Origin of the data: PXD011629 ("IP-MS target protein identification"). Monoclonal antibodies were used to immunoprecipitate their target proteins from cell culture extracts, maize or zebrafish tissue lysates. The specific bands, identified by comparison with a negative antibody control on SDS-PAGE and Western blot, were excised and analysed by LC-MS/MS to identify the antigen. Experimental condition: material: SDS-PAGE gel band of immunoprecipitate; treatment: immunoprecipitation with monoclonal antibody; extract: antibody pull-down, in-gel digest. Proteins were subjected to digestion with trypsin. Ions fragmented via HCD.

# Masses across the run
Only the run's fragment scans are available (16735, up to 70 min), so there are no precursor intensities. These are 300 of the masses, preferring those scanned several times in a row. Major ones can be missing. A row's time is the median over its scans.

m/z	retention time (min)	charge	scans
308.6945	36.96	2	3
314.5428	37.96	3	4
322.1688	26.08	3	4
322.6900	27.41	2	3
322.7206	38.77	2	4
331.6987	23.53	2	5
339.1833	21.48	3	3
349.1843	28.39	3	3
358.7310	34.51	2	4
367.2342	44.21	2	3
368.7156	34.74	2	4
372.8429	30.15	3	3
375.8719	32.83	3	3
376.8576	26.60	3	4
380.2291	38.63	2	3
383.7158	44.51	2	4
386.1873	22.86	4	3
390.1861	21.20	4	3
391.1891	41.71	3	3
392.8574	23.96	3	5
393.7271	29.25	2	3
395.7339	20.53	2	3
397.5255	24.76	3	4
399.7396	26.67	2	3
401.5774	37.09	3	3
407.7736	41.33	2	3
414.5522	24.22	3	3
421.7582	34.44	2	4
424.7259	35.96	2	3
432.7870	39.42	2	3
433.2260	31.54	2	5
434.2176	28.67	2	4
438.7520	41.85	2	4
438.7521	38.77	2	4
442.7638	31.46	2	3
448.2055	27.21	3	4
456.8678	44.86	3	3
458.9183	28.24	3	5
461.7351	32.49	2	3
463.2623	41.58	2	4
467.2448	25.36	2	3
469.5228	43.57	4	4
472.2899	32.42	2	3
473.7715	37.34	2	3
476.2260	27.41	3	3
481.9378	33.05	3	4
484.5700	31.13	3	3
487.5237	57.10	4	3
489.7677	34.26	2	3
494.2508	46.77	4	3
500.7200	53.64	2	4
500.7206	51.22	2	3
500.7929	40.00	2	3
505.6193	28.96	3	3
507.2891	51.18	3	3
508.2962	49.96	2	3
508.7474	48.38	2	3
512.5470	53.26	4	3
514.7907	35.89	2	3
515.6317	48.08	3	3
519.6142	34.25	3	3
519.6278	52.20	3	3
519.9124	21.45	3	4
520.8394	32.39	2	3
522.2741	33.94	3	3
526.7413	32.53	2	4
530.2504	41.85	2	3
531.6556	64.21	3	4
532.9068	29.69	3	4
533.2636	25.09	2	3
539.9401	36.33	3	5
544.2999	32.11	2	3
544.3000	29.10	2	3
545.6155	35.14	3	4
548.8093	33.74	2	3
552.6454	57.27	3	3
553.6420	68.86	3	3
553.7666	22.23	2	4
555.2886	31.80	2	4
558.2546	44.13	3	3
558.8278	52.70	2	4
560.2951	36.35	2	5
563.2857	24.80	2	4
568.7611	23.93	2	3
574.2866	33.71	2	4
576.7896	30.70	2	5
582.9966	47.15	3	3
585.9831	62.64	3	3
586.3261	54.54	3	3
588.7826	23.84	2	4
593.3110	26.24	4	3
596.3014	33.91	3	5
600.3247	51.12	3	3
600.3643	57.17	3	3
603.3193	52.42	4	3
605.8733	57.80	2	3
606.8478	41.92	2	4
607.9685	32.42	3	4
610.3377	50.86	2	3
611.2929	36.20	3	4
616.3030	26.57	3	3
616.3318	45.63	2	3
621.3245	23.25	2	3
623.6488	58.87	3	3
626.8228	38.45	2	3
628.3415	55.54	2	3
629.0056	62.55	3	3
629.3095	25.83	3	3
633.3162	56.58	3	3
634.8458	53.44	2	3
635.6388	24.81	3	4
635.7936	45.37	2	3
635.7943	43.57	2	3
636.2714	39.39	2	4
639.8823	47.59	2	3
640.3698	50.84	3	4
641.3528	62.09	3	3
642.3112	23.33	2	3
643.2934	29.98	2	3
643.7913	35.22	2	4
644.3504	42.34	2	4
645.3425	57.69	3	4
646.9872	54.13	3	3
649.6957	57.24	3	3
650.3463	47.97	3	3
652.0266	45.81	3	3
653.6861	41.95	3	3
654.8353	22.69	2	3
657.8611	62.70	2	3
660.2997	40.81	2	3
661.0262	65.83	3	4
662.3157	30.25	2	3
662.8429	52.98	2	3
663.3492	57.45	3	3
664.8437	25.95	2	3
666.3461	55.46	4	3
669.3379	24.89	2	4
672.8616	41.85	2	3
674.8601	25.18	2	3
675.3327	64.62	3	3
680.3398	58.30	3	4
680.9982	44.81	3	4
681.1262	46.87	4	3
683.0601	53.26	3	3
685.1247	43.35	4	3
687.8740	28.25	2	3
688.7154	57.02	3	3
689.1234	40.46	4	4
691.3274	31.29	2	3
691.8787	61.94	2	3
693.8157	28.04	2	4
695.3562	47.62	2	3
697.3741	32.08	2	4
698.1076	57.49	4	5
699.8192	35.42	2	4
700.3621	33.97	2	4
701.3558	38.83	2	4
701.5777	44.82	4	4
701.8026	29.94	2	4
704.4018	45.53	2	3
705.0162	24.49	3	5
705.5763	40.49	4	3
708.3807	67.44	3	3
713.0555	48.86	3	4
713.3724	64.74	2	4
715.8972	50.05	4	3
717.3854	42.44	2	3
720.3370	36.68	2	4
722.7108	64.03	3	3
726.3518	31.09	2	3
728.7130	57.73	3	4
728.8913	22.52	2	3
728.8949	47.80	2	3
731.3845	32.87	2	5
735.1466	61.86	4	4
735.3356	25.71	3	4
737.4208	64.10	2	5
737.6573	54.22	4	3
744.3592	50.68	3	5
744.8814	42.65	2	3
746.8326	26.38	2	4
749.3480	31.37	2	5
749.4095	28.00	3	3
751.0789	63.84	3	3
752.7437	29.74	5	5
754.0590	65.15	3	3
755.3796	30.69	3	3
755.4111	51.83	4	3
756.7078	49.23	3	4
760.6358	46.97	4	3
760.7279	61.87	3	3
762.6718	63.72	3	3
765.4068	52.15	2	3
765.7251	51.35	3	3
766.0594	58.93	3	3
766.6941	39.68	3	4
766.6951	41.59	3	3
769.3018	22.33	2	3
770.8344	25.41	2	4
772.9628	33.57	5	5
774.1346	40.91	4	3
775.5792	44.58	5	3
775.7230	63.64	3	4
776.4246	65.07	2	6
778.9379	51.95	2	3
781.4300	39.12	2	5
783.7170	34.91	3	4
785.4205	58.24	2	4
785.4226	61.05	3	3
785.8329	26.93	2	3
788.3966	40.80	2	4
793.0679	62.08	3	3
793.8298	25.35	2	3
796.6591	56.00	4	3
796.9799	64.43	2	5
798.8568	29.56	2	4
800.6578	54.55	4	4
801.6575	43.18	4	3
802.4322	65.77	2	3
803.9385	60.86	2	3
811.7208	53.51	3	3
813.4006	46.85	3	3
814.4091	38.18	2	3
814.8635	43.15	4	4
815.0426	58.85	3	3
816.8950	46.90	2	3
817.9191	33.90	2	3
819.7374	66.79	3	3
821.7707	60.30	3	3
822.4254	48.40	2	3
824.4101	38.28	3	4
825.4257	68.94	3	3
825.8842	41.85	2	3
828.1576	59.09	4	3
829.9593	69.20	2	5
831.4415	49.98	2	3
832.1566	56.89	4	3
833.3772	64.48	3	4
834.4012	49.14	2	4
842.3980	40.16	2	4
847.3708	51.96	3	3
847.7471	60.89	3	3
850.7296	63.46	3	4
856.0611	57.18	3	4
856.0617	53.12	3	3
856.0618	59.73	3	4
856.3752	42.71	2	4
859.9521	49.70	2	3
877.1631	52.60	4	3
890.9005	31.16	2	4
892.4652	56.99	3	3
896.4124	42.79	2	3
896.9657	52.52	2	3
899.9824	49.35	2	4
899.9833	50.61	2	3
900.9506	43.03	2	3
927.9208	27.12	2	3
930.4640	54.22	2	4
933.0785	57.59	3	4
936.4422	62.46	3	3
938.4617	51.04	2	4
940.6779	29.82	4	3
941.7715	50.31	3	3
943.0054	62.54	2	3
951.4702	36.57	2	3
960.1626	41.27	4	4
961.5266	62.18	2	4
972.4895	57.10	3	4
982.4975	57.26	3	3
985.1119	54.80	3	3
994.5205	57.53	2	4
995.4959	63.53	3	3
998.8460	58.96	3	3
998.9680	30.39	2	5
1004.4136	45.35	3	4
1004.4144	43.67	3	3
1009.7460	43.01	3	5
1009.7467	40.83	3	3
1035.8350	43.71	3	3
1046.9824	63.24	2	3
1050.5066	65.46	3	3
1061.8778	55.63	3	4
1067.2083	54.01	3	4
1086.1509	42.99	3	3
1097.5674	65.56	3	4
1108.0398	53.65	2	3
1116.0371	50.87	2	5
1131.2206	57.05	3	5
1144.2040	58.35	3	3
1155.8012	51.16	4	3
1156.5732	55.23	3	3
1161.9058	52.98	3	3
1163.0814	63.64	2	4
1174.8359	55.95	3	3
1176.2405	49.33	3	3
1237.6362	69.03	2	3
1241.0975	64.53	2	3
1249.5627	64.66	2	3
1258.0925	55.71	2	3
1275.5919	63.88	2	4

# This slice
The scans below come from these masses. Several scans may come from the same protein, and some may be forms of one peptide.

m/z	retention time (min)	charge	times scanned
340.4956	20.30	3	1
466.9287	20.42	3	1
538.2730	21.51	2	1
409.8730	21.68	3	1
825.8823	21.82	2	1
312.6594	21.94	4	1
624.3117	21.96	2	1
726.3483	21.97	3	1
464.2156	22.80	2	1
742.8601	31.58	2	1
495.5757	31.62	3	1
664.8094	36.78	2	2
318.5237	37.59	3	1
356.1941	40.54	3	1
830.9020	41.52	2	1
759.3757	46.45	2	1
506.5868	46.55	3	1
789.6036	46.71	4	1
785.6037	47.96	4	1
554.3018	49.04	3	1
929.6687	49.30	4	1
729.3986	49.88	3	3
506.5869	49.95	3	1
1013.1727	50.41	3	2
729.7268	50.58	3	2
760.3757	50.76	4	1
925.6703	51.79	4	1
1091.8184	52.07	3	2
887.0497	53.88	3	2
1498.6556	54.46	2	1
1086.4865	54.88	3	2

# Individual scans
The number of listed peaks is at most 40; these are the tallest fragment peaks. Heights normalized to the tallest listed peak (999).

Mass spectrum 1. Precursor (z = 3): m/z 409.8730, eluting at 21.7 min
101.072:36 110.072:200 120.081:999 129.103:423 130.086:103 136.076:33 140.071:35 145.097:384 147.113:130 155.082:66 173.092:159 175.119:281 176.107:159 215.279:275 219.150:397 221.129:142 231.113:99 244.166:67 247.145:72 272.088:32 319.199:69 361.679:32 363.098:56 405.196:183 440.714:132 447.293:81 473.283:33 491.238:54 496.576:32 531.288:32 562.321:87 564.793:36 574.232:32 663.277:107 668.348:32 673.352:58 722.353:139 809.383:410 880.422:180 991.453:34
Peptide: VFTASC(cam)DKTAK
How sure: 99%
From: mRNA export factor RAE1 (RAE1, P78406, Homo sapiens)
Ion assignments: {"y1 +K": 147.113, "y3 +TA": 319.199, "y4 +K": 447.293, "y5 +D": 562.321, "y6 +C(cam)": 722.353, "y6 2+": 361.679, "y7 +S": 809.383, "y7 2+": 405.196, "y8 +A": 880.422, "y8 2+": 440.714, "y9 2+ +T": 491.238, "b2 +VF": 247.145, "y1-H2O": 129.103, "y1-NH3": 130.086, "a2": 219.150, "internal TA-CO": 145.097, "internal TA-H2O": 155.082, "internal TA": 173.092, "internal SC(cam)D": 363.098, "imm F": 120.081}

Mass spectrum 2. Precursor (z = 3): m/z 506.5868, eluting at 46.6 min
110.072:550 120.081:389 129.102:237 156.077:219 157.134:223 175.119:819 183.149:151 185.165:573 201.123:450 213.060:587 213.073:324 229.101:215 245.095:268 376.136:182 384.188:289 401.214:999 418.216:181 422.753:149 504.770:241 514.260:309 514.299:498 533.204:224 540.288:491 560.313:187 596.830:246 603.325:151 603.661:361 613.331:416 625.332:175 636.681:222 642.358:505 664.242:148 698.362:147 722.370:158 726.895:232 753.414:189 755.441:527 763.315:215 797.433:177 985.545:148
Peptide: SSNPM(ox)MVLQLPER
How sure: 95%
From: mRNA export factor RAE1 (RAE1, P78406, Homo sapiens)
Ion assignments: {"y1 +R": 175.119, "y3 +PE": 401.214, "y4 +L": 514.299, "y5 +Q": 642.358, "y6 +L": 755.441, "y8 +MV": 985.545, "b5": 533.204, "b6 +M": 664.242, "b7 +V": 763.315, "y3-NH3": 384.188, "y5-NH3": 625.332, "internal PM(ox)M": 376.136}

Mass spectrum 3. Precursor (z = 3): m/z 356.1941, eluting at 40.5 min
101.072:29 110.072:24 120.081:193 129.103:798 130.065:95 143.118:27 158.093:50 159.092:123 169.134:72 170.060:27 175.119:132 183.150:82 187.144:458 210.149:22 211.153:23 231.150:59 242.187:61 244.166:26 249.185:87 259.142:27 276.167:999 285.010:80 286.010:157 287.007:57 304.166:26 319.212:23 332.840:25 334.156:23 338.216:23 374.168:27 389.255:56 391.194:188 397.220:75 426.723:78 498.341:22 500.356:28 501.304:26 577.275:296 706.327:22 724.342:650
Peptide: TLKFWDTR
How sure: 99%
From: mRNA export factor RAE1 (RAE1, P78406, Homo sapiens)
Ion assignments: {"y1 +R": 175.119, "y2 +T": 276.167, "y3 +D": 391.194, "y4 +W": 577.275, "y5 +F": 724.342, "y6 2+ +K": 426.723, "y1-NH3": 158.093, "y2-NH3": 259.142, "y3-NH3": 374.168, "y5-H2O": 706.327, "a2": 187.144, "internal LK": 242.187, "internal FW": 334.156, "internal LKF": 389.255, "imm F": 120.081, "imm W": 159.092}

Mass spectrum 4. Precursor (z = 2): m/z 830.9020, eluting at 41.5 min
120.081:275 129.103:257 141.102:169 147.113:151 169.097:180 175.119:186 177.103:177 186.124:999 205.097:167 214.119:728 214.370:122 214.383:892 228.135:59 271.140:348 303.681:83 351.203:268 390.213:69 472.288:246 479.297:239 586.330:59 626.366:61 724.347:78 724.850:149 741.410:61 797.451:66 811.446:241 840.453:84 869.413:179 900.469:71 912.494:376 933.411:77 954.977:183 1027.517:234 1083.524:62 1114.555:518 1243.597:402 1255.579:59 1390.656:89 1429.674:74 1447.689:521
Peptide: NVGFESDTGGAFKGFK
How sure: 99%
From: Nuclear pore complex protein Nup50 (NUP50, Q9UKX7, Homo sapiens)
Ion assignments: {"y1 +K": 147.113, "y3 +GF": 351.203, "y4 +K": 479.297, "y5 +F": 626.366, "y8 +GGA": 811.446, "y9 +T": 912.494, "y10 +D": 1027.517, "y11 +S": 1114.555, "y12 +E": 1243.597, "y13 +F": 1390.656, "y14 +G": 1447.689, "y14 2+": 724.347, "b2 +NV": 214.119, "b3 +G": 271.140, "y1-H2O": 129.103, "y14-H2O": 1429.674, "a2": 186.124, "internal GF-CO": 177.103, "internal GF": 205.097, "imm F": 120.081}

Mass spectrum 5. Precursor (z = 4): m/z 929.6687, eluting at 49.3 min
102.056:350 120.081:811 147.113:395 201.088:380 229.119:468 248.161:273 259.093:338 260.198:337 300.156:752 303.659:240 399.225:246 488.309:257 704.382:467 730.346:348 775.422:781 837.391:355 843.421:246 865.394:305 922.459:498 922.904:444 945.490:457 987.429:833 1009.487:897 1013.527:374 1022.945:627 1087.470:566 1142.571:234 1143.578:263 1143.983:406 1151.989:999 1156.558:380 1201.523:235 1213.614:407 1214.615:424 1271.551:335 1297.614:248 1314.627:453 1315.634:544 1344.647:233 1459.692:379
Peptide: NAEKELTDRNWDQEDEAEEVGTFSM(ox)ASEEVLK
How sure: 90%
From: Nuclear pore complex protein Nup50 (NUP50, Q9UKX7, Homo sapiens)
Ion assignments: {"y1 +K": 147.113, "y2 +L": 260.198, "y4 +EV": 488.309, "y6 +SE": 704.382, "y7 +A": 775.422, "y8 +M(ox)": 922.459, "y9 +S": 1009.487, "y10 +F": 1156.558, "y12 +GT": 1314.627, "b14 2+": 865.394, "b15 2+ +D": 922.904, "b16 2+ +E": 987.429, "b17 2+ +A": 1022.945, "b18 2+ +E": 1087.470, "b19 2+ +E": 1151.989, "b20 2+ +V": 1201.523, "y9-CH4SO": 945.490, "b22-H2O 2+": 1271.551, "internal AE": 201.088, "internal EV": 229.119, "internal EE": 259.093, "imm E": 102.056, "imm F": 120.081, "y12 iso1": 1315.634}

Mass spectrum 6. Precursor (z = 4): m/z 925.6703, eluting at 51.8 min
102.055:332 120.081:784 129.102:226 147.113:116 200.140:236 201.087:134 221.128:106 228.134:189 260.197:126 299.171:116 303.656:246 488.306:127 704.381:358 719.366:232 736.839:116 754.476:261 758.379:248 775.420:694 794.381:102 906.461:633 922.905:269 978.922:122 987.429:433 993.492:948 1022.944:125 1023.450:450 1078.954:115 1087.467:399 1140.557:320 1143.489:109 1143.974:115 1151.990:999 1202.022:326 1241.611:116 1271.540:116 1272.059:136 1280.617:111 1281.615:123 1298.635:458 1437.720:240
Compared with scan 5, this peptide measures about 15.99 Da lighter. The peaks in common include scan 5's b17 2+, b18 2+, b19 2+, y1, y2, y4, y6 and y7. Shifted by that mass: that scan's y8 to 906.461, y9 to 993.492, y10 to 1140.557, y12 to 1298.635.
Peptide: NAEKELTDRNWDQEDEAEEVGTFSMASEEVLK
How sure: 99%
From: Nuclear pore complex protein Nup50 (NUP50, Q9UKX7, Homo sapiens)
Ion assignments: {"y1 +K": 147.113, "y2 +L": 260.197, "y4 +EV": 488.306, "y6 +SE": 704.381, "y7 +A": 775.420, "y8 +M": 906.461, "y9 +S": 993.492, "y10 +F": 1140.557, "y11 +T": 1241.611, "y12 +G": 1298.635, "b12 2+": 736.839, "b15 2+ +QED": 922.905, "b16 2+ +E": 987.429, "b17 2+ +A": 1022.944, "b18 2+ +E": 1087.467, "b19 2+ +E": 1151.990, "y1-H2O": 129.102, "y12-H2O": 1280.617, "y12-NH3": 1281.615, "b16-NH3 2+": 978.922, "b18-NH3 2+": 1078.954, "b22-H2O 2+": 1271.540, "internal AE": 201.087, "imm E": 102.055, "imm F": 120.081}

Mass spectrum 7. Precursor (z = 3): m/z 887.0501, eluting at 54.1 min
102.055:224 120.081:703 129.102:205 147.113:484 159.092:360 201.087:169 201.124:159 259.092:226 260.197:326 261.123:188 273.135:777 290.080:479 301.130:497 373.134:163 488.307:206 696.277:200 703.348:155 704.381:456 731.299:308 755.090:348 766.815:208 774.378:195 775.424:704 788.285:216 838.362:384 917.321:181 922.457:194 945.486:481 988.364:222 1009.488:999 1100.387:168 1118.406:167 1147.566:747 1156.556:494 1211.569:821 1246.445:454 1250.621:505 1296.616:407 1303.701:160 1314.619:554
Compared with scan 5, this peptide measures about 1056.52 Da lighter. Recurring here: scan 5's y2, y4, y6, y7, y8, y9, y10 and y12.
Peptide: NWDQEDEAEEVGTFSM(ox)ASEEVLK
How sure: 99%
From: Nuclear pore complex protein Nup50 (NUP50, Q9UKX7, Homo sapiens)
Ion assignments: {"y1 +K": 147.113, "y2 +L": 260.197, "y4 +EV": 488.307, "y6 +SE": 704.381, "y7 +A": 775.424, "y8 +M(ox)": 922.457, "y9 +S": 1009.488, "y10 +F": 1156.556, "y12 +GT": 1314.619, "b2 +NW": 301.130, "b6": 788.285, "b7 +E": 917.321, "b8 +A": 988.364, "b10 +EE": 1246.445, "y1-H2O": 129.102, "y9-CH4SO": 945.486, "y12-CH4SO": 1250.621, "y12-H2O": 1296.616, "b9-NH3": 1100.387, "a2": 273.135, "internal EA": 201.087, "internal EE": 259.092, "internal DQE": 373.134, "imm E": 102.055, "imm F": 120.081, "imm W": 159.092}

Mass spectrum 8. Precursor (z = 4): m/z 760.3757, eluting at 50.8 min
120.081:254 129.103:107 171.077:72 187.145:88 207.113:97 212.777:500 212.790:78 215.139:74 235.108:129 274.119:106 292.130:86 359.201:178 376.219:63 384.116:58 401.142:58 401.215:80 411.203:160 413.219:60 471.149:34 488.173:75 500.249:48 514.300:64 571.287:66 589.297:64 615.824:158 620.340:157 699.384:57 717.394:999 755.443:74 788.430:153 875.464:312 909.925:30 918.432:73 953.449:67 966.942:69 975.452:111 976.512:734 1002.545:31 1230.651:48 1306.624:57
Peptide: FSGFGSGAGGKPLEGLSN(deam)GNNITSAPPFASAK
How sure: 65%
Also possible: FSGFGSGAGGKPLEGLSNGN(deam)NITSAPPFASAK, probability 10%
These differ only in where the modification sits.
From: Nuclear pore complex protein Nup50 (NUP50, Q9UKX7, Homo sapiens), if the peptide is right
Ion assignments under the best match: {"y4": 376.219, "y6 +PF": 620.340, "y7 +P": 717.394, "y7 2+": 359.201, "y8 +A": 788.430, "y9 +S": 875.464, "y10 +T": 976.512, "b2 +FS": 235.108, "b3 +G": 292.130, "b11": 953.449, "b20 2+": 918.432, "b21 2+ +N": 975.452, "y1-H2O": 129.103, "y7-H2O": 699.384, "b3-H2O": 274.119, "b20-NH3 2+": 909.925, "b21-NH3 2+": 966.942, "a2": 207.113, "internal IT-CO": 187.145, "internal IT": 215.139, "internal N(deam)GNN": 401.142, "internal APPF": 413.219, "internal PPFAS": 500.249, "internal PPFASA": 571.287, "imm F": 120.081}

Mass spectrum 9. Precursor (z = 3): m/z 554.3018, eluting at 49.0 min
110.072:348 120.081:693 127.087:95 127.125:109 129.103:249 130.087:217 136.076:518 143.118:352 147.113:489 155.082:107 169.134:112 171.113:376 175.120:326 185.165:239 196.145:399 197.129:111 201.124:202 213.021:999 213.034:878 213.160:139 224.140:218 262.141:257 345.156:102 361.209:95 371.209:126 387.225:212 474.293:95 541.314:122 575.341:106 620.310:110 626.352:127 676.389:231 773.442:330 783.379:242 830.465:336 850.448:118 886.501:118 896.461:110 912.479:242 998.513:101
Peptide: VAFGSLAANGPTTLVDK
How sure: 99%
From: Nuclear pore complex protein Nup50 (NUP50, Q9UKX7, Homo sapiens)
Ion assignments: {"y1 +K": 147.113, "y2 +D": 262.141, "y3 +V": 361.209, "y4 +L": 474.293, "y5 +T": 575.341, "y6 +T": 676.389, "y7 +P": 773.442, "y7 2+": 387.225, "y8 +G": 830.465, "b2 +VA": 171.113, "y1-H2O": 129.103, "y1-NH3": 130.087, "y10-NH3": 998.513, "a2": 143.118, "imm F": 120.081}

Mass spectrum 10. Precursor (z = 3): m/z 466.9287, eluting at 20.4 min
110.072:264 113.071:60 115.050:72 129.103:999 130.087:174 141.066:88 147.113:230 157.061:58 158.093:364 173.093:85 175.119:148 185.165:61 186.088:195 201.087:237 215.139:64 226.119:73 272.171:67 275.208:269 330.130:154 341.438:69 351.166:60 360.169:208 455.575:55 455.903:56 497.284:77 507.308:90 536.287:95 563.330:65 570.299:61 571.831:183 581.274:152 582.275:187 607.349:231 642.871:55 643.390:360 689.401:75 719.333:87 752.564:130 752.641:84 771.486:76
Peptide: NAAEELKPRN(deam)KK
How sure: 98%
From: mRNA export factor RAE1 (RAE1, P78406, Homo sapiens)
Ion assignments: {"y1 +K": 147.113, "y2 +K": 275.208, "y5 +PRN(deam)": 643.390, "y6 +K": 771.486, "y8 2+ +EL": 507.308, "y9 2+ +E": 571.831, "y10 2+ +A": 607.349, "y11 2+ +A": 642.871, "b2 +NA": 186.088, "y1-H2O": 129.103, "y1-NH3": 130.087, "a2": 158.093, "internal AEE": 330.130, "internal KPRN(deam)": 497.284}

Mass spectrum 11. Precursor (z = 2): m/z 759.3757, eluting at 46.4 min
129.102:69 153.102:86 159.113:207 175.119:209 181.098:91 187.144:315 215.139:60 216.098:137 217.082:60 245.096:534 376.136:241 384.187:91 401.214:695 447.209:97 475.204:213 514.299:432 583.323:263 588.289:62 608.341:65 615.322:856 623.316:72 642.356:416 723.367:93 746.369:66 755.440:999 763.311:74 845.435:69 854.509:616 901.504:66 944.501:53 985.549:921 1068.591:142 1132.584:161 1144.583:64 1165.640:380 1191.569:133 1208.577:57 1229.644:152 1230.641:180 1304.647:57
The same neutral mass as scan 2, in a different charge state and at about the same time. Shared peaks include that scan's b7, y1, y3, y4, y5, y6 and y8.
Peptide: SSNPM(ox)MVLQLPER
How sure: 99%
From: mRNA export factor RAE1 (RAE1, P78406, Homo sapiens)
Ion assignments: {"y1 +R": 175.119, "y3 +PE": 401.214, "y4 +L": 514.299, "y5 +Q": 642.356, "y6 +L": 755.440, "y7 +V": 854.509, "y8 +M": 985.549, "y9 +M(ox)": 1132.584, "y10 +P": 1229.644, "y10 2+": 615.322, "b7": 763.311, "y3-NH3": 384.187, "y9-CH4SO": 1068.591, "y10-CH4SO": 1165.640, "y10-CH4SO 2+": 583.323, "internal PM(ox)": 245.096, "internal PM(ox)M": 376.136, "internal PM(ox)MV": 475.204, "internal PM(ox)MVL": 588.289, "y10 iso1": 1230.641}

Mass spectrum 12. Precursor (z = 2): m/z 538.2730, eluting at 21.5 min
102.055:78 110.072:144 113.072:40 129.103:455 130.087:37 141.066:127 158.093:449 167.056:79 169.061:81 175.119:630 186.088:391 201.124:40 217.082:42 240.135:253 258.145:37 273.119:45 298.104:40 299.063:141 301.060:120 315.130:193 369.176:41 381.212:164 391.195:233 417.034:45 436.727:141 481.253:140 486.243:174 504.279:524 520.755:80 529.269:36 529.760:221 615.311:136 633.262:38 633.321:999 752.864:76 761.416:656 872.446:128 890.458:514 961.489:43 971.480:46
Peptide: NAEKELTDR
How sure: 99%
From: Nuclear pore complex protein Nup50 (NUP50, Q9UKX7, Homo sapiens)
Ion assignments: {"y1 +R": 175.119, "y3 +TD": 391.195, "y4 +L": 504.279, "y5 +E": 633.321, "y6 +K": 761.416, "y6 2+": 381.212, "y7 +E": 890.458, "y8 +A": 961.489, "y8 2+": 481.253, "b2 +NA": 186.088, "b3 +E": 315.130, "y2-NH3": 273.119, "y5-H2O": 615.311, "y7-H2O": 872.446, "y7-H2O 2+": 436.727, "b2-NH3": 169.061, "b3-NH3": 298.104, "a2": 158.093, "parent-H2O 2+": 529.269, "parent-NH3 2+": 529.760, "internal TD": 217.082, "internal EK-H2O": 240.135, "internal EK": 258.145, "imm E": 102.055}

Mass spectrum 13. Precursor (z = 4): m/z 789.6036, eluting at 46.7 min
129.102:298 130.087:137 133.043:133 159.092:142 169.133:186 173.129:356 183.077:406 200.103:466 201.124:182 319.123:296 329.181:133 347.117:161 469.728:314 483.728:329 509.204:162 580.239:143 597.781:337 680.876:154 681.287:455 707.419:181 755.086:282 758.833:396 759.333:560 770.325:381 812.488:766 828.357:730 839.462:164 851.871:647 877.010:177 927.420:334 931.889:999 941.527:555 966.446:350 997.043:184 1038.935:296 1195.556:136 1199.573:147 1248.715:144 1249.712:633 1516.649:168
Peptide: AQQM(ox)HTGPVLDVC(cam)WSDDGSKVFTASC(cam)DK
How sure: 99%
From: mRNA export factor RAE1 (RAE1, P78406, Homo sapiens)
Ion assignments: {"y4": 509.204, "y5 +A": 580.239, "y6 +T": 681.287, "y7 +F": 828.357, "y8 +V": 927.420, "y11 +GSK": 1199.573, "y14 +SDD": 1516.649, "y14 2+": 758.833, "y15 2+ +W": 851.871, "y16 2+ +C(cam)": 931.889, "y18 2+ +DV": 1038.935, "b2 +AQ": 200.103, "b7": 770.325, "b9 +PV": 966.446, "b9 2+": 483.728, "b11 2+ +LD": 597.781, "y1-H2O": 129.102, "y1-NH3": 130.087, "b2-NH3": 183.077, "internal C(cam)W-CO": 319.123, "internal C(cam)W": 347.117, "imm C(cam)": 133.043, "imm W": 159.092, "y14 2+ iso1": 759.333}

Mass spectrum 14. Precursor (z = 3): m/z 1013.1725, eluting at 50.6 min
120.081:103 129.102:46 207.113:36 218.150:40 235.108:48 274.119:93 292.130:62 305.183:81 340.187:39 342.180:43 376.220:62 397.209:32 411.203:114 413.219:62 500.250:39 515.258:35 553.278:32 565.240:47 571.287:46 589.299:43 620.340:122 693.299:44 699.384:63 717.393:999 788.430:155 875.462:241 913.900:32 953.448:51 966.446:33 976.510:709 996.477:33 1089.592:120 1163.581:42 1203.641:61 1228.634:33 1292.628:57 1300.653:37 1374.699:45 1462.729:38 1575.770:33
Peptide: FSGFGSGAGGKPLEGLSNGNNITSAPPFASAK
How sure: 99%
From: Nuclear pore complex protein Nup50 (NUP50, Q9UKX7, Homo sapiens)
Ion assignments: {"y2 +AK": 218.150, "y3 +S": 305.183, "y4 +A": 376.220, "y6 +PF": 620.340, "y7 +P": 717.393, "y8 +A": 788.430, "y9 +S": 875.462, "y10 +T": 976.510, "y11 +I": 1089.592, "y12 +N": 1203.641, "y14 +GN": 1374.699, "y16 +SN": 1575.770, "b2 +FS": 235.108, "b3 +G": 292.130, "b11": 953.448, "b13 +PL": 1163.581, "b14 +E": 1292.628, "b16 +GL": 1462.729, "y1-H2O": 129.102, "y7-H2O": 699.384, "y13-NH3": 1300.653, "b3-H2O": 274.119, "b6-H2O": 565.240, "b8-H2O": 693.299, "b21-NH3 2+": 966.446, "a2": 207.113, "internal PLE": 340.187, "internal PPF": 342.180, "internal PLEG": 397.209, "internal APPF": 413.219, "internal PPFAS": 500.250, "internal PPFASA": 571.287, "imm F": 120.081}

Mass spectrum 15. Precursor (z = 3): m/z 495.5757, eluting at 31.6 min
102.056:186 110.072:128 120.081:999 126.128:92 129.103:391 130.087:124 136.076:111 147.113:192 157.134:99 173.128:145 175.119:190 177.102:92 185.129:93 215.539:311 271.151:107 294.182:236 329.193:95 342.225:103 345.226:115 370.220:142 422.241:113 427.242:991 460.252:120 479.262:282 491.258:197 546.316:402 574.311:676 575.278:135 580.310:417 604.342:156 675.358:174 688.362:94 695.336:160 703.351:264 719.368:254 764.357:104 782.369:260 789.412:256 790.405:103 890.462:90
Peptide: RNVGFESDTGGAFK
How sure: 99%
From: Nuclear pore complex protein Nup50 (NUP50, Q9UKX7, Homo sapiens)
Ion assignments: {"y1 +K": 147.113, "y2 +F": 294.182, "y4 +GA": 422.241, "y5 +G": 479.262, "y6 +T": 580.310, "y7 +D": 695.336, "y8 +S": 782.369, "b2 +RN": 271.151, "b3 +V": 370.220, "b4 +G": 427.242, "b5 +F": 574.311, "b6 +E": 703.351, "y1-H2O": 129.103, "y1-NH3": 130.087, "y8-H2O": 764.357, "b3-NH3 2+": 177.102, "a3": 342.225, "a5": 546.316, "a6": 675.358, "imm E": 102.056, "imm F": 120.081}

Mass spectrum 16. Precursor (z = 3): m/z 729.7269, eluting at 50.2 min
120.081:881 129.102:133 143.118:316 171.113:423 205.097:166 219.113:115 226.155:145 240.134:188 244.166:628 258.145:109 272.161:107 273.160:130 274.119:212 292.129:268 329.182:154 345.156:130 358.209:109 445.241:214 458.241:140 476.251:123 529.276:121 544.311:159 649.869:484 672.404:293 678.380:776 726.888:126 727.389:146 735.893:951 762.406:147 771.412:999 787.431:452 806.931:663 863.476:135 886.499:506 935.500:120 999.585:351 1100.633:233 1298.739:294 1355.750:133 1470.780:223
Peptide: VAFGSLAAN(deam)GPTTLVDKVSNPK
How sure: 99%
From: Nuclear pore complex protein Nup50 (NUP50, Q9UKX7, Homo sapiens)
Ion assignments: {"y2 +PK": 244.166, "y3 +N": 358.209, "y4 +S": 445.241, "y5 +V": 544.311, "y6 +K": 672.404, "y7 +D": 787.431, "y8 +V": 886.499, "y9 +L": 999.585, "y10 +T": 1100.633, "y12 +PT": 1298.739, "y12 2+": 649.869, "y13 +G": 1355.750, "y13 2+": 678.380, "y14 +N(deam)": 1470.780, "y14 2+": 735.893, "y15 2+ +A": 771.412, "y16 2+ +A": 806.931, "y17 2+ +L": 863.476, "y19 2+ +GS": 935.500, "b2 +VA": 171.113, "y1-H2O": 129.102, "y2-H2O": 226.155, "y14-H2O 2+": 726.888, "y15-H2O 2+": 762.406, "a2": 143.118, "internal FG": 205.097, "internal AF": 219.113, "internal GSL-H2O": 240.134, "internal GSL": 258.145, "internal SLA": 272.161, "internal FGS-H2O": 274.119, "internal FGS": 292.129, "internal GSLA": 329.182, "imm F": 120.081, "y14-H2O 2+ iso1": 727.389}

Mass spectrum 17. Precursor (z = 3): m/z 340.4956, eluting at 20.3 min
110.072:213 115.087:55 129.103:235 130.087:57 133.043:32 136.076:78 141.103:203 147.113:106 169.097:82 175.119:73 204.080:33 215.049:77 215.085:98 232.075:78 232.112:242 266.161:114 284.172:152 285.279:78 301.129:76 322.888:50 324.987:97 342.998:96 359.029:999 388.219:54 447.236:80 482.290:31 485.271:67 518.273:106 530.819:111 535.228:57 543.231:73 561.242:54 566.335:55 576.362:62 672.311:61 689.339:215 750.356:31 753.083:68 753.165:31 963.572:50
Peptide: AC(cam)VGNAYHK
How sure: 99%
From: Nuclear pore complex protein Nup50 (NUP50, Q9UKX7, Homo sapiens)
Ion assignments: {"y1 +K": 147.113, "y2 +H": 284.172, "y3 +Y": 447.236, "y4 +A": 518.273, "y6 +GN": 689.339, "b2 +AC(cam)": 232.075, "y1-H2O": 129.103, "y1-NH3": 130.087, "y2-H2O": 266.161, "y6-NH3": 672.311, "a2": 204.080, "imm H": 110.072, "imm C(cam)": 133.043, "imm Y": 136.076}

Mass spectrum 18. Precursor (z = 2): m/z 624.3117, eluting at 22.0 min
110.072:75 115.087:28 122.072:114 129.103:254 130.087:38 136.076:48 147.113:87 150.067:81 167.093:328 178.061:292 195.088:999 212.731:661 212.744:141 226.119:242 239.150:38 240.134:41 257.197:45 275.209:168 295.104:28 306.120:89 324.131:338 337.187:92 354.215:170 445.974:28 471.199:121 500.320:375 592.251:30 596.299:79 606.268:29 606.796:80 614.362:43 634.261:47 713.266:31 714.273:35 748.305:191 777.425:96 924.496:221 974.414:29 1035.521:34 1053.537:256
Peptide: GHEFYNPQKK
How sure: 99%
From: mRNA export factor RAE1 (RAE1, P78406, Homo sapiens)
Ion assignments: {"y1 +K": 147.113, "y2 +K": 275.209, "y4 +PQ": 500.320, "y5 +N": 614.362, "y6 +Y": 777.425, "y7 +F": 924.496, "y8 +E": 1053.537, "b2 +GH": 195.088, "b3 +E": 324.131, "b4 +F": 471.199, "b5 +Y": 634.261, "b6 +N": 748.305, "y1-H2O": 129.103, "y1-NH3": 130.087, "y2-H2O": 257.197, "y8-H2O": 1035.521, "b3-H2O": 306.120, "a2": 167.093, "a5": 606.268, "internal PQ": 226.119, "internal PQK": 354.215, "imm H": 110.072, "imm Y": 136.076}

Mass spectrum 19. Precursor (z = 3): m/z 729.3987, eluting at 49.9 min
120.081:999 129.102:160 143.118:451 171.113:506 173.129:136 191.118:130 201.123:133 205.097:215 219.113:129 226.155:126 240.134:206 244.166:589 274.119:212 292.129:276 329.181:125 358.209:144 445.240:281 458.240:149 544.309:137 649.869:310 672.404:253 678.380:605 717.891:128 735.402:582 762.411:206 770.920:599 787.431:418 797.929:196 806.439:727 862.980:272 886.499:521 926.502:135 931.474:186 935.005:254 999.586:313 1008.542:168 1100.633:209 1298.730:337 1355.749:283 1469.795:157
Against scan 16, the neutral mass is about 0.98 Da lighter. The peaks in common include scan 16's y7, y8, y9, y10, y12, y12 2+, y13 and y13 2+. Shifted by that mass, divided by the ion's charge: scan 16's y14 to 1469.795, y14 2+ to 735.402, y15 2+ to 770.920, y16 2+ to 806.439, y17 2+ to 862.980.
Peptide: VAFGSLAANGPTTLVDKVSNPK
How sure: 99%
From: Nuclear pore complex protein Nup50 (NUP50, Q9UKX7, Homo sapiens)
Ion assignments: {"y2 +PK": 244.166, "y3 +N": 358.209, "y4 +S": 445.240, "y5 +V": 544.309, "y6 +K": 672.404, "y7 +D": 787.431, "y8 +V": 886.499, "y9 +L": 999.586, "y10 +T": 1100.633, "y12 +PT": 1298.730, "y12 2+": 649.869, "y13 +G": 1355.749, "y13 2+": 678.380, "y14 +N": 1469.795, "y14 2+": 735.402, "y15 2+ +A": 770.920, "y16 2+ +A": 806.439, "y17 2+ +L": 862.980, "y19 2+ +GS": 935.005, "y20 2+ +F": 1008.542, "b2 +VA": 171.113, "y1-H2O": 129.102, "y2-H2O": 226.155, "y15-NH3 2+": 762.411, "y16-NH3 2+": 797.929, "y19-NH3 2+": 926.502, "a2": 143.118, "internal SL-CO": 173.129, "internal AF-CO": 191.118, "internal SL": 201.123, "internal FG": 205.097, "internal AF": 219.113, "internal FGS-H2O": 274.119, "internal FGS": 292.129, "internal GSLA": 329.181, "imm F": 120.081}

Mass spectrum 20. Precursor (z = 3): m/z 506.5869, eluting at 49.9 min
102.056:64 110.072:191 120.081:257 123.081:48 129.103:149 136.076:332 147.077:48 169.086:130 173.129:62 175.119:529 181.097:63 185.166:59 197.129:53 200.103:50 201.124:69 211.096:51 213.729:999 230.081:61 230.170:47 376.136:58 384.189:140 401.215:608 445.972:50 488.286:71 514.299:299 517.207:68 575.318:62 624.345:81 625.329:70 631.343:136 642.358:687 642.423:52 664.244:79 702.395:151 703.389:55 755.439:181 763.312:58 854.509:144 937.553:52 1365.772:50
The same precursor as scan 2, but 3 min later. A modification may sit on another residue here, which would move the fragments between the two sites. Recurring here: that scan's b6, b7, y1, y3, y4, y5 and y6.
Peptide: SSNPMM(ox)VLQLPER
How sure: 85%
Also possible: SSNPM(ox)MVLQLPER, probability 10%
These differ only in where the modification sits.
From: mRNA export factor RAE1 (RAE1, P78406, Homo sapiens)
Ion assignments under the best match: {"y1 +R": 175.119, "y3 +PE": 401.215, "y4 +L": 514.299, "y5 +Q": 642.358, "y6 +L": 755.439, "y7 +V": 854.509, "b5": 517.207, "b6 +M(ox)": 664.244, "b7 +V": 763.312, "y3-NH3": 384.189, "y5-H2O": 624.345, "y5-NH3": 625.329, "y8-CH4SO": 937.553, "a2": 147.077, "internal PMM(ox)": 376.136, "imm E": 102.056}

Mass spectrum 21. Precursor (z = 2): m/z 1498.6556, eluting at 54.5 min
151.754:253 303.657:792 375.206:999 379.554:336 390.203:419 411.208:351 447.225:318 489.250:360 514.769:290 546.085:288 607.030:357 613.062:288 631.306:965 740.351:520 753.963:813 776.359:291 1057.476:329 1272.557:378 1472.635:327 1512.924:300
Peptide: (ac)-SLFGTTSGFGTSGTSM(ox)FGSATTDNHNPMK
How sure: 90%
From: mRNA export factor RAE1 (RAE1, P78406, Homo sapiens)
Ion assignments: {"y3 +PMK": 375.206, "y4 +N": 489.250, "y6 +NH": 740.351, "y9 +TTD": 1057.476, "y12 +GSA": 1272.557, "b3 +(ac)-SLF": 390.203, "b4 +G": 447.225, "b6-H2O": 631.306}

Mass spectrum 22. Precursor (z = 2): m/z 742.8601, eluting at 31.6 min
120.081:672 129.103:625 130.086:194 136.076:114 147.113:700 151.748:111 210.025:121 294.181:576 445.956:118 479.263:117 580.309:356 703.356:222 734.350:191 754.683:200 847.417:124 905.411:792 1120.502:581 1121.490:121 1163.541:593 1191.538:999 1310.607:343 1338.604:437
Same neutral mass as scan 15, in a different charge state and at about the same time. Shared peaks include that scan's b6, y1, y2, y5 and y6.
Peptide: RNVGFESDTGGAFK
How sure: 90%
From: Nuclear pore complex protein Nup50 (NUP50, Q9UKX7, Homo sapiens)
Ion assignments: {"y1 +K": 147.113, "y2 +F": 294.181, "y5 +GGA": 479.263, "y6 +T": 580.309, "b6": 703.356, "b8 +SD": 905.411, "b11 +TGG": 1120.502, "b12 +A": 1191.538, "b13 +F": 1338.604, "y1-H2O": 129.103, "y1-NH3": 130.086, "y13-H2O": 1310.607, "a12": 1163.541, "parent-NH3 2+": 734.350, "imm F": 120.081}

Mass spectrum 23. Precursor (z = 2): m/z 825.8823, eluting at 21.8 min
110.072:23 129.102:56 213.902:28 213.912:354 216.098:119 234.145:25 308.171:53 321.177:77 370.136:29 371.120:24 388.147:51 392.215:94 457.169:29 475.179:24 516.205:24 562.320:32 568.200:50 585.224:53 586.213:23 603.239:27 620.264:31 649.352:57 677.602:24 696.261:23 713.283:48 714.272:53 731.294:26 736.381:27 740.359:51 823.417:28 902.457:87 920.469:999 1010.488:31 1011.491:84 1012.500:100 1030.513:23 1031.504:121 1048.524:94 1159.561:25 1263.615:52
Peptide: TNGDSQQPSSSGLASSK
How sure: 99%
From: Nuclear pore complex protein Nup50 (NUP50, Q9UKX7, Homo sapiens)
Ion assignments: {"y2 +SK": 234.145, "y3 +S": 321.177, "y4 +A": 392.215, "y6 +GL": 562.320, "y7 +S": 649.352, "y8 +S": 736.381, "y9 +S": 823.417, "y10 +P": 920.469, "y11 +Q": 1048.524, "y13 +SQ": 1263.615, "b2 +TN": 216.098, "b4 +GD": 388.147, "b5 +S": 475.179, "b6 +Q": 603.239, "b7 +Q": 731.294, "y1-H2O": 129.102, "y10-H2O": 902.457, "y11-H2O": 1030.513, "y11-NH3": 1031.504, "y12-NH3": 1159.561, "b4-H2O": 370.136, "b4-NH3": 371.120, "b5-H2O": 457.169, "b6-H2O": 585.224, "b6-NH3": 586.213, "b7-H2O": 713.283, "b7-NH3": 714.272}

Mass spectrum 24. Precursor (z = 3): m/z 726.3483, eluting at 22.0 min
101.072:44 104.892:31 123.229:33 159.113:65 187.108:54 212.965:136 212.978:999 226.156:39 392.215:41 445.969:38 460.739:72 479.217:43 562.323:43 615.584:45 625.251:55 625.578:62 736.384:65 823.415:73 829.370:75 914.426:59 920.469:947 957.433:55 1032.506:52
Relative to scan 23, the neutral mass is about 526.27 Da heavier. Shared peaks include that scan's y4, y6, y8, y9 and y10. Moved by the same mass: that scan's b4 to 914.426 (b9 here).
Peptide: VSNPKTN(deam)GDSQQPSSSGLASSK
How sure: 75%
Also possible: VSN(deam)PKTNGDSQQPSSSGLASSK, probability 15%
From: Nuclear pore complex protein Nup50 (NUP50, Q9UKX7, Homo sapiens)
Ion assignments under the best match: {"y4": 392.215, "y6 +GL": 562.323, "y8 +SS": 736.384, "y9 +S": 823.415, "y10 +P": 920.469, "y10 2+": 460.739, "b2 +VS": 187.108, "b9": 914.426, "a2": 159.113, "internal PK": 226.156, "imm Q": 101.072}

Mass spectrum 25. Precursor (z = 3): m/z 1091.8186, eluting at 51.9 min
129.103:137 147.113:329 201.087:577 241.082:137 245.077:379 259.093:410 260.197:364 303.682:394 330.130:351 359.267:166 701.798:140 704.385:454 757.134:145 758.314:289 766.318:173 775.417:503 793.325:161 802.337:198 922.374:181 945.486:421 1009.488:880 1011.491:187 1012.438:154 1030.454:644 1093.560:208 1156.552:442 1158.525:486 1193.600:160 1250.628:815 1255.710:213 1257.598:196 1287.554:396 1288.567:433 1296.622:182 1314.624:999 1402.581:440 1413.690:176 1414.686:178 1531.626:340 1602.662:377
Compared with scan 5, this peptide measures about 442.21 Da lighter. The peaks in common include that scan's y1, y2, y6, y7, y9, y10 and y12. Shifted by that mass, divided by the ion's charge: scan 5's b15 2+ to 701.798 (b11 2+ here), b16 2+ to 766.318 (b12 2+ here).
Peptide: ELTDRNWDQEDEAEEVGTFSM(ox)ASEEVLK
How sure: 99%
From: Nuclear pore complex protein Nup50 (NUP50, Q9UKX7, Homo sapiens)
Ion assignments: {"y1 +K": 147.113, "y2 +L": 260.197, "y3 +V": 359.267, "y6 +SEE": 704.385, "y7 +A": 775.417, "y9 +SM(ox)": 1009.488, "y10 +F": 1156.552, "y11 +T": 1257.598, "y12 +G": 1314.624, "y13 +V": 1413.690, "b8": 1030.454, "b9 +Q": 1158.525, "b10 +E": 1287.554, "b11 +D": 1402.581, "b11 2+": 701.798, "b12 +E": 1531.626, "b12 2+": 766.318, "b13 +A": 1602.662, "y1-H2O": 129.103, "y9-CH4SO": 945.486, "y11-CH4SO": 1193.600, "y12-CH4SO": 1250.628, "y12-H2O": 1296.622, "b8-H2O": 1012.438, "b13-NH3 2+": 793.325, "b15-NH3 2+": 922.374, "internal EA": 201.087, "internal EE-H2O": 241.082, "internal ED": 245.077, "internal EE": 259.093, "internal EAE": 330.130, "b10 iso1": 1288.567, "y13 iso1": 1414.686}

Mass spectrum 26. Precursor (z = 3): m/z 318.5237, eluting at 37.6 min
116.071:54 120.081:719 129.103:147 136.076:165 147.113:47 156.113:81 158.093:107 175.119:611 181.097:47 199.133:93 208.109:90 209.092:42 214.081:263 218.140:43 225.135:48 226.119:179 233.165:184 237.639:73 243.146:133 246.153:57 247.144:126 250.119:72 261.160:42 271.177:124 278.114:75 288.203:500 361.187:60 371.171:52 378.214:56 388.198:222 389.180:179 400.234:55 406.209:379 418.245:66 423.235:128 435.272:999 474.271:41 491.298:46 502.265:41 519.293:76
Peptide: KNYIFLR
How sure: 99%
From: mRNA export factor RAE1 (RAE1, P78406, Homo sapiens)
Ion assignments: {"y1 +R": 175.119, "y2 +L": 288.203, "y3 +F": 435.272, "y3 2+": 218.140, "b2 +KN": 243.146, "b3 +Y": 406.209, "b4 +I": 519.293, "y1-NH3": 158.093, "y2-NH3": 271.177, "y3-NH3": 418.245, "b2-H2O": 225.135, "b2-NH3": 226.119, "b3-H2O": 388.198, "b3-NH3": 389.180, "b4-NH3": 502.265, "a3": 378.214, "a4": 491.298, "internal IF-CO": 233.165, "internal NY-CO": 250.119, "internal IF": 261.160, "internal NY": 278.114, "imm F": 120.081, "imm Y": 136.076}

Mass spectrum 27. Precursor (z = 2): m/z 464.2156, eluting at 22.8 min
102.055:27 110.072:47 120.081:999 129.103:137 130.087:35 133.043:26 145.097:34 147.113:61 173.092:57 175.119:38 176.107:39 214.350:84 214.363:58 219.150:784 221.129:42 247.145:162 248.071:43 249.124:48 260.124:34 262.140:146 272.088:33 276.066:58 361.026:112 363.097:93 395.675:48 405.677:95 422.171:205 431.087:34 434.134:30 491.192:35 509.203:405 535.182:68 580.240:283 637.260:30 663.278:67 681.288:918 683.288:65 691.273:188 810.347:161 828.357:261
Relative to scan 1, the neutral mass is about 300.18 Da lighter. The peaks in common include that scan's b2 and y1. Moved by the same mass: scan 1's y5 to 262.140 (y2 here), y6 to 422.171 (y3 here), y7 to 509.203 (y4 here), y8 to 580.240 (y5 here).
Peptide: VFTASC(cam)DK
How sure: 99%
From: mRNA export factor RAE1 (RAE1, P78406, Homo sapiens)
Ion assignments: {"y1 +K": 147.113, "y2 +D": 262.140, "y3 +C(cam)": 422.171, "y4 +S": 509.203, "y5 +A": 580.240, "y6 +T": 681.288, "y7 +F": 828.357, "b2 +VF": 247.145, "y1-H2O": 129.103, "y1-NH3": 130.087, "y4-H2O": 491.192, "y6-H2O": 663.278, "y7-H2O": 810.347, "y7-H2O 2+": 405.677, "a2": 219.150, "internal TA-CO": 145.097, "internal TA": 173.092, "internal FT-CO": 221.129, "internal SC(cam)": 248.071, "internal FT": 249.124, "internal TAS": 260.124, "internal C(cam)D": 276.066, "internal SC(cam)D": 363.097, "internal ASC(cam)D": 434.134, "imm F": 120.081, "imm C(cam)": 133.043}

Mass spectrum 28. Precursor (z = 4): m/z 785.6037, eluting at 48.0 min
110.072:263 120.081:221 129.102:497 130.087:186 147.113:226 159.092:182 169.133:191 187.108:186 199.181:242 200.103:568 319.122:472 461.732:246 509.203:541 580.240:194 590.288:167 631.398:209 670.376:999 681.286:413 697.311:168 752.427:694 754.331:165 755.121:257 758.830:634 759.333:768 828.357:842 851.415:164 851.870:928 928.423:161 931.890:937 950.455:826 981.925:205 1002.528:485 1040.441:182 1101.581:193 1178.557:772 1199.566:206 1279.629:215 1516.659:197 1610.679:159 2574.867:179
Relative to scan 13, the neutral mass is about 16.00 Da lighter. Recurring here: scan 13's y5, y6, y7, y11, y14, y14 2+, y15 2+ and y16 2+. Moved by the same mass: that scan's b7 to 754.331, b9 to 950.455.
Peptide: AQQMHTGPVLDVC(cam)WSDDGSKVFTASC(cam)DK
How sure: 99%
From: mRNA export factor RAE1 (RAE1, P78406, Homo sapiens)
Ion assignments: {"y1 +K": 147.113, "y4 +SC(cam)D": 509.203, "y5 +A": 580.240, "y6 +T": 681.286, "y7 +F": 828.357, "y11": 1199.566, "y14 +SDD": 1516.659, "y14 2+": 758.830, "y15 2+ +W": 851.870, "y16 2+ +C(cam)": 931.890, "b2 +AQ": 200.103, "b6": 697.311, "b7 +G": 754.331, "b9 +PV": 950.455, "b11 +LD": 1178.557, "y1-H2O": 129.102, "y1-NH3": 130.087, "imm H": 110.072, "imm F": 120.081, "imm W": 159.092, "y14 2+ iso1": 759.333}

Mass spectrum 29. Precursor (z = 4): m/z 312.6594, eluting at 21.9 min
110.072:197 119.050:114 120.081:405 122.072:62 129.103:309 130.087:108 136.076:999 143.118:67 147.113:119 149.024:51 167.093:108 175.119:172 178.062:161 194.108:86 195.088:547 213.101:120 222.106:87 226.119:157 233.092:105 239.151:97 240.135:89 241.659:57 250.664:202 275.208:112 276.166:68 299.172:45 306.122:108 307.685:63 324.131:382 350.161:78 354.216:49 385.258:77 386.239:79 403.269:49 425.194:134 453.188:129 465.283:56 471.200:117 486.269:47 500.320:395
Same neutral mass as scan 18, in a different charge state and at about the same time. The peaks in common include that scan's b2, b3, b4, y1, y2 and y4.
Peptide: GHEFYNPQKK
How sure: 99%
From: mRNA export factor RAE1 (RAE1, P78406, Homo sapiens)
Ion assignments: {"y1 +K": 147.113, "y2 +K": 275.208, "y3 +Q": 403.269, "y4 +P": 500.320, "y4 2+": 250.664, "y5 2+ +N": 307.685, "b2 +GH": 195.088, "b3 +E": 324.131, "b4 +F": 471.200, "y1-H2O": 129.103, "y1-NH3": 130.087, "y3-H2O": 385.258, "y3-NH3": 386.239, "y5-NH3 2+": 299.172, "b3-H2O": 306.122, "b4-H2O": 453.188, "a2": 167.093, "internal PQ": 226.119, "internal PQK": 354.216, "imm H": 110.072, "imm F": 120.081, "imm Y": 136.076}

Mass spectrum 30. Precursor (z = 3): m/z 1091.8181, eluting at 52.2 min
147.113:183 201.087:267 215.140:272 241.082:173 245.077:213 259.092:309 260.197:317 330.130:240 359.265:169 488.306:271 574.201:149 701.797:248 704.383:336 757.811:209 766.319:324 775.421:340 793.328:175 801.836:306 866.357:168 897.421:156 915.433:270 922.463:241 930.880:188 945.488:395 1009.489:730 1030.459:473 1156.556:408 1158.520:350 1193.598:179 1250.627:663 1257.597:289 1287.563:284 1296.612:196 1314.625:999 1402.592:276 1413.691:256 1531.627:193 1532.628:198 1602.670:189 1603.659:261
Same precursor as scan 25 and at about the same time. Recurring here: scan 25's y3, y6, y7, y9, y10, y11, y12 and y13.
Peptide: ELTDRNWDQEDEAEEVGTFSM(ox)ASEEVLK
How sure: 99%
From: Nuclear pore complex protein Nup50 (NUP50, Q9UKX7, Homo sapiens)
Ion assignments: {"y1 +K": 147.113, "y2 +L": 260.197, "y3 +V": 359.265, "y4 +E": 488.306, "y6 +SE": 704.383, "y7 +A": 775.421, "y8 +M(ox)": 922.463, "y9 +S": 1009.489, "y10 +F": 1156.556, "y11 +T": 1257.597, "y12 +G": 1314.625, "y13 +V": 1413.691, "b7": 915.433, "b8 +D": 1030.459, "b9 +Q": 1158.520, "b10 +E": 1287.563, "b11 +D": 1402.592, "b11 2+": 701.797, "b12 +E": 1531.627, "b12 2+": 766.319, "b13 +A": 1602.670, "b13 2+": 801.836, "b14 2+ +E": 866.357, "b15 2+ +E": 930.880, "y9-CH4SO": 945.488, "y11-CH4SO": 1193.598, "y12-CH4SO": 1250.627, "y12-H2O": 1296.612, "b7-H2O": 897.421, "b12-NH3 2+": 757.811, "b13-NH3 2+": 793.328, "a2": 215.140, "internal EA": 201.087, "internal EE-H2O": 241.082, "internal ED": 245.077, "internal EE": 259.092, "internal EAE": 330.130, "b12 iso1": 1532.628, "b13 iso1": 1603.659}

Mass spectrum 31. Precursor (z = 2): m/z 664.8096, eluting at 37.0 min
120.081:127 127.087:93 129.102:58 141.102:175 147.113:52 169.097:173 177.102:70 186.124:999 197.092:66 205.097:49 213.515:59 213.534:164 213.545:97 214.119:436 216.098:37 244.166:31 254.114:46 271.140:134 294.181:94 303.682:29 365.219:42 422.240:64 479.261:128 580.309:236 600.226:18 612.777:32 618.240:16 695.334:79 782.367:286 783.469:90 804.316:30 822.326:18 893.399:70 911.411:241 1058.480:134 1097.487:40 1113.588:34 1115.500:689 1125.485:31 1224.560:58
Compared with scan 15, the neutral mass is about 156.10 Da lighter. Recurring here: scan 15's y1, y2, y4, y5, y6, y7 and y8. Shifted by that mass: that scan's b3 to 214.119 (b2 here), b4 to 271.140 (b3 here).
Peptide: NVGFESDTGGAFK
How sure: 99%
From: Nuclear pore complex protein Nup50 (NUP50, Q9UKX7, Homo sapiens)
Ion assignments: {"y1 +K": 147.113, "y2 +F": 294.181, "y3 +A": 365.219, "y4 +G": 422.240, "y5 +G": 479.261, "y6 +T": 580.309, "y7 +D": 695.334, "y8 +S": 782.367, "y9 +E": 911.411, "y10 +F": 1058.480, "y11 +G": 1115.500, "b2 +NV": 214.119, "b3 +G": 271.140, "y1-H2O": 129.102, "y9-H2O": 893.399, "y11-H2O": 1097.487, "b2-NH3": 197.092, "b3-NH3": 254.114, "a2": 186.124, "internal GF-CO": 177.102, "internal GF": 205.097, "internal TGG": 216.098, "imm F": 120.081}

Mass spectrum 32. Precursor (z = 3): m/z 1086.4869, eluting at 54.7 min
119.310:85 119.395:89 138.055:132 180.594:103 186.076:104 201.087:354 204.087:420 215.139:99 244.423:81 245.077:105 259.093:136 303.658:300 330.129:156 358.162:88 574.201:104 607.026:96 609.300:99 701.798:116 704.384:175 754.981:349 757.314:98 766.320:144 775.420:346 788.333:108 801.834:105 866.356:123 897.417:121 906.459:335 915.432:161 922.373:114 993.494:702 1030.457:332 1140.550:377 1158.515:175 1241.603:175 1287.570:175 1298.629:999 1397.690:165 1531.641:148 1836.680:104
Compared with scan 30, this peptide measures about 15.99 Da lighter. The peaks in common include that scan's b10, b11 2+, b12, b12 2+, b13 2+, b14 2+, y6 and y7. Shifted by that mass: that scan's y8 to 906.459, y9 to 993.494, y10 to 1140.550, y11 to 1241.603, y12 to 1298.629.
Peptide: ELTDRNWDQEDEAEEVGTFSMASEEVLK
How sure: 99%
From: Nuclear pore complex protein Nup50 (NUP50, Q9UKX7, Homo sapiens)
Ion assignments: {"y6": 704.384, "y7 +A": 775.420, "y8 +M": 906.459, "y9 +S": 993.494, "y10 +F": 1140.550, "y11 +T": 1241.603, "y12 +G": 1298.629, "y13 +V": 1397.690, "b7": 915.432, "b8 +D": 1030.457, "b9 +Q": 1158.515, "b10 +E": 1287.570, "b11 2+ +D": 701.798, "b12 +E": 1531.641, "b12 2+": 766.320, "b13 2+ +A": 801.834, "b14 2+ +E": 866.356, "b7-H2O": 897.417, "b12-H2O 2+": 757.314, "b15-NH3 2+": 922.373, "a2": 215.139, "internal EA": 201.087, "internal ED": 245.077, "internal EE": 259.093, "internal EAE": 330.129, "internal EEV": 358.162}

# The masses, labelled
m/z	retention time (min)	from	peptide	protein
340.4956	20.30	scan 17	AC(cam)VGNAYHK	NUP50
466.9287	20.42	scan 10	NAAEELKPRN(deam)KK	RAE1
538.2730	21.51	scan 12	NAEKELTDR	NUP50
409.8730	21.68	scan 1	VFTASC(cam)DKTAK	RAE1
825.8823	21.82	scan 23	TNGDSQQPSSSGLASSK	NUP50
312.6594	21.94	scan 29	GHEFYNPQKK	RAE1
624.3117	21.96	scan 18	GHEFYNPQKK	RAE1
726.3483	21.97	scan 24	VSNPKTN(deam)GDSQQPSSSGLASSK (uncertain)	NUP50
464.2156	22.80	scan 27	VFTASC(cam)DK	RAE1
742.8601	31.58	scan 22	RNVGFESDTGGAFK	NUP50
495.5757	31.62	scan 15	RNVGFESDTGGAFK	NUP50
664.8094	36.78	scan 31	NVGFESDTGGAFK	NUP50
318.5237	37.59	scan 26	KNYIFLR	RAE1
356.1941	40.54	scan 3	TLKFWDTR	RAE1
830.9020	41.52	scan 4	NVGFESDTGGAFKGFK	NUP50
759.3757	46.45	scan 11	SSNPM(ox)MVLQLPER	RAE1
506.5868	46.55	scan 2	SSNPM(ox)MVLQLPER	RAE1
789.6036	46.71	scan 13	AQQM(ox)HTGPVLDVC(cam)WSDDGSKVFTASC(cam)DK	RAE1
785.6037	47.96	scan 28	AQQMHTGPVLDVC(cam)WSDDGSKVFTASC(cam)DK	RAE1
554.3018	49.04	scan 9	VAFGSLAANGPTTLVDK	NUP50
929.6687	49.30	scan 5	NAEKELTDRNWDQEDEAEEVGTFSM(ox)ASEEVLK	NUP50
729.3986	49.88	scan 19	VAFGSLAANGPTTLVDKVSNPK	NUP50
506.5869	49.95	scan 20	SSNPMM(ox)VLQLPER (site uncertain)	RAE1
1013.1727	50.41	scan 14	FSGFGSGAGGKPLEGLSNGNNITSAPPFASAK	NUP50
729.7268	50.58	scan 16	VAFGSLAAN(deam)GPTTLVDKVSNPK	NUP50
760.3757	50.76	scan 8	FSGFGSGAGGKPLEGLSN(deam)GNNITSAPPFASAK (uncertain)	NUP50, if the peptide is right
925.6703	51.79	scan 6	NAEKELTDRNWDQEDEAEEVGTFSMASEEVLK	NUP50
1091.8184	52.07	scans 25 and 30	ELTDRNWDQEDEAEEVGTFSM(ox)ASEEVLK	NUP50
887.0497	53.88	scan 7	NWDQEDEAEEVGTFSM(ox)ASEEVLK	NUP50
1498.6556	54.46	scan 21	(ac)-SLFGTTSGFGTSGTSM(ox)FGSATTDNHNPMK	RAE1
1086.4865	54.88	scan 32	ELTDRNWDQEDEAEEVGTFSMASEEVLK	NUP50

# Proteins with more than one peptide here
- Scans 1, 2, 3, 10, 11, 13, 18, 20, 21, 26, 27, 28 and 29: 9 peptides of mRNA export factor RAE1 (RAE1, P78406, Homo sapiens). These scans cover residues 2-30, 81-111, 152-172 and 341-368 of its 368 residues.
- Scans 4, 5, 6, 7, 9, 12, 14, 15, 16, 17, 19, 22, 23, 24, 25, 30, 31 and 32: 13 peptides of Nuclear pore complex protein Nup50 (NUP50, Q9UKX7, Homo sapiens). These scans cover residues 5-36, 46-62, 73-104 and 111-158 of its 468 residues. Scan 8 may belong here too.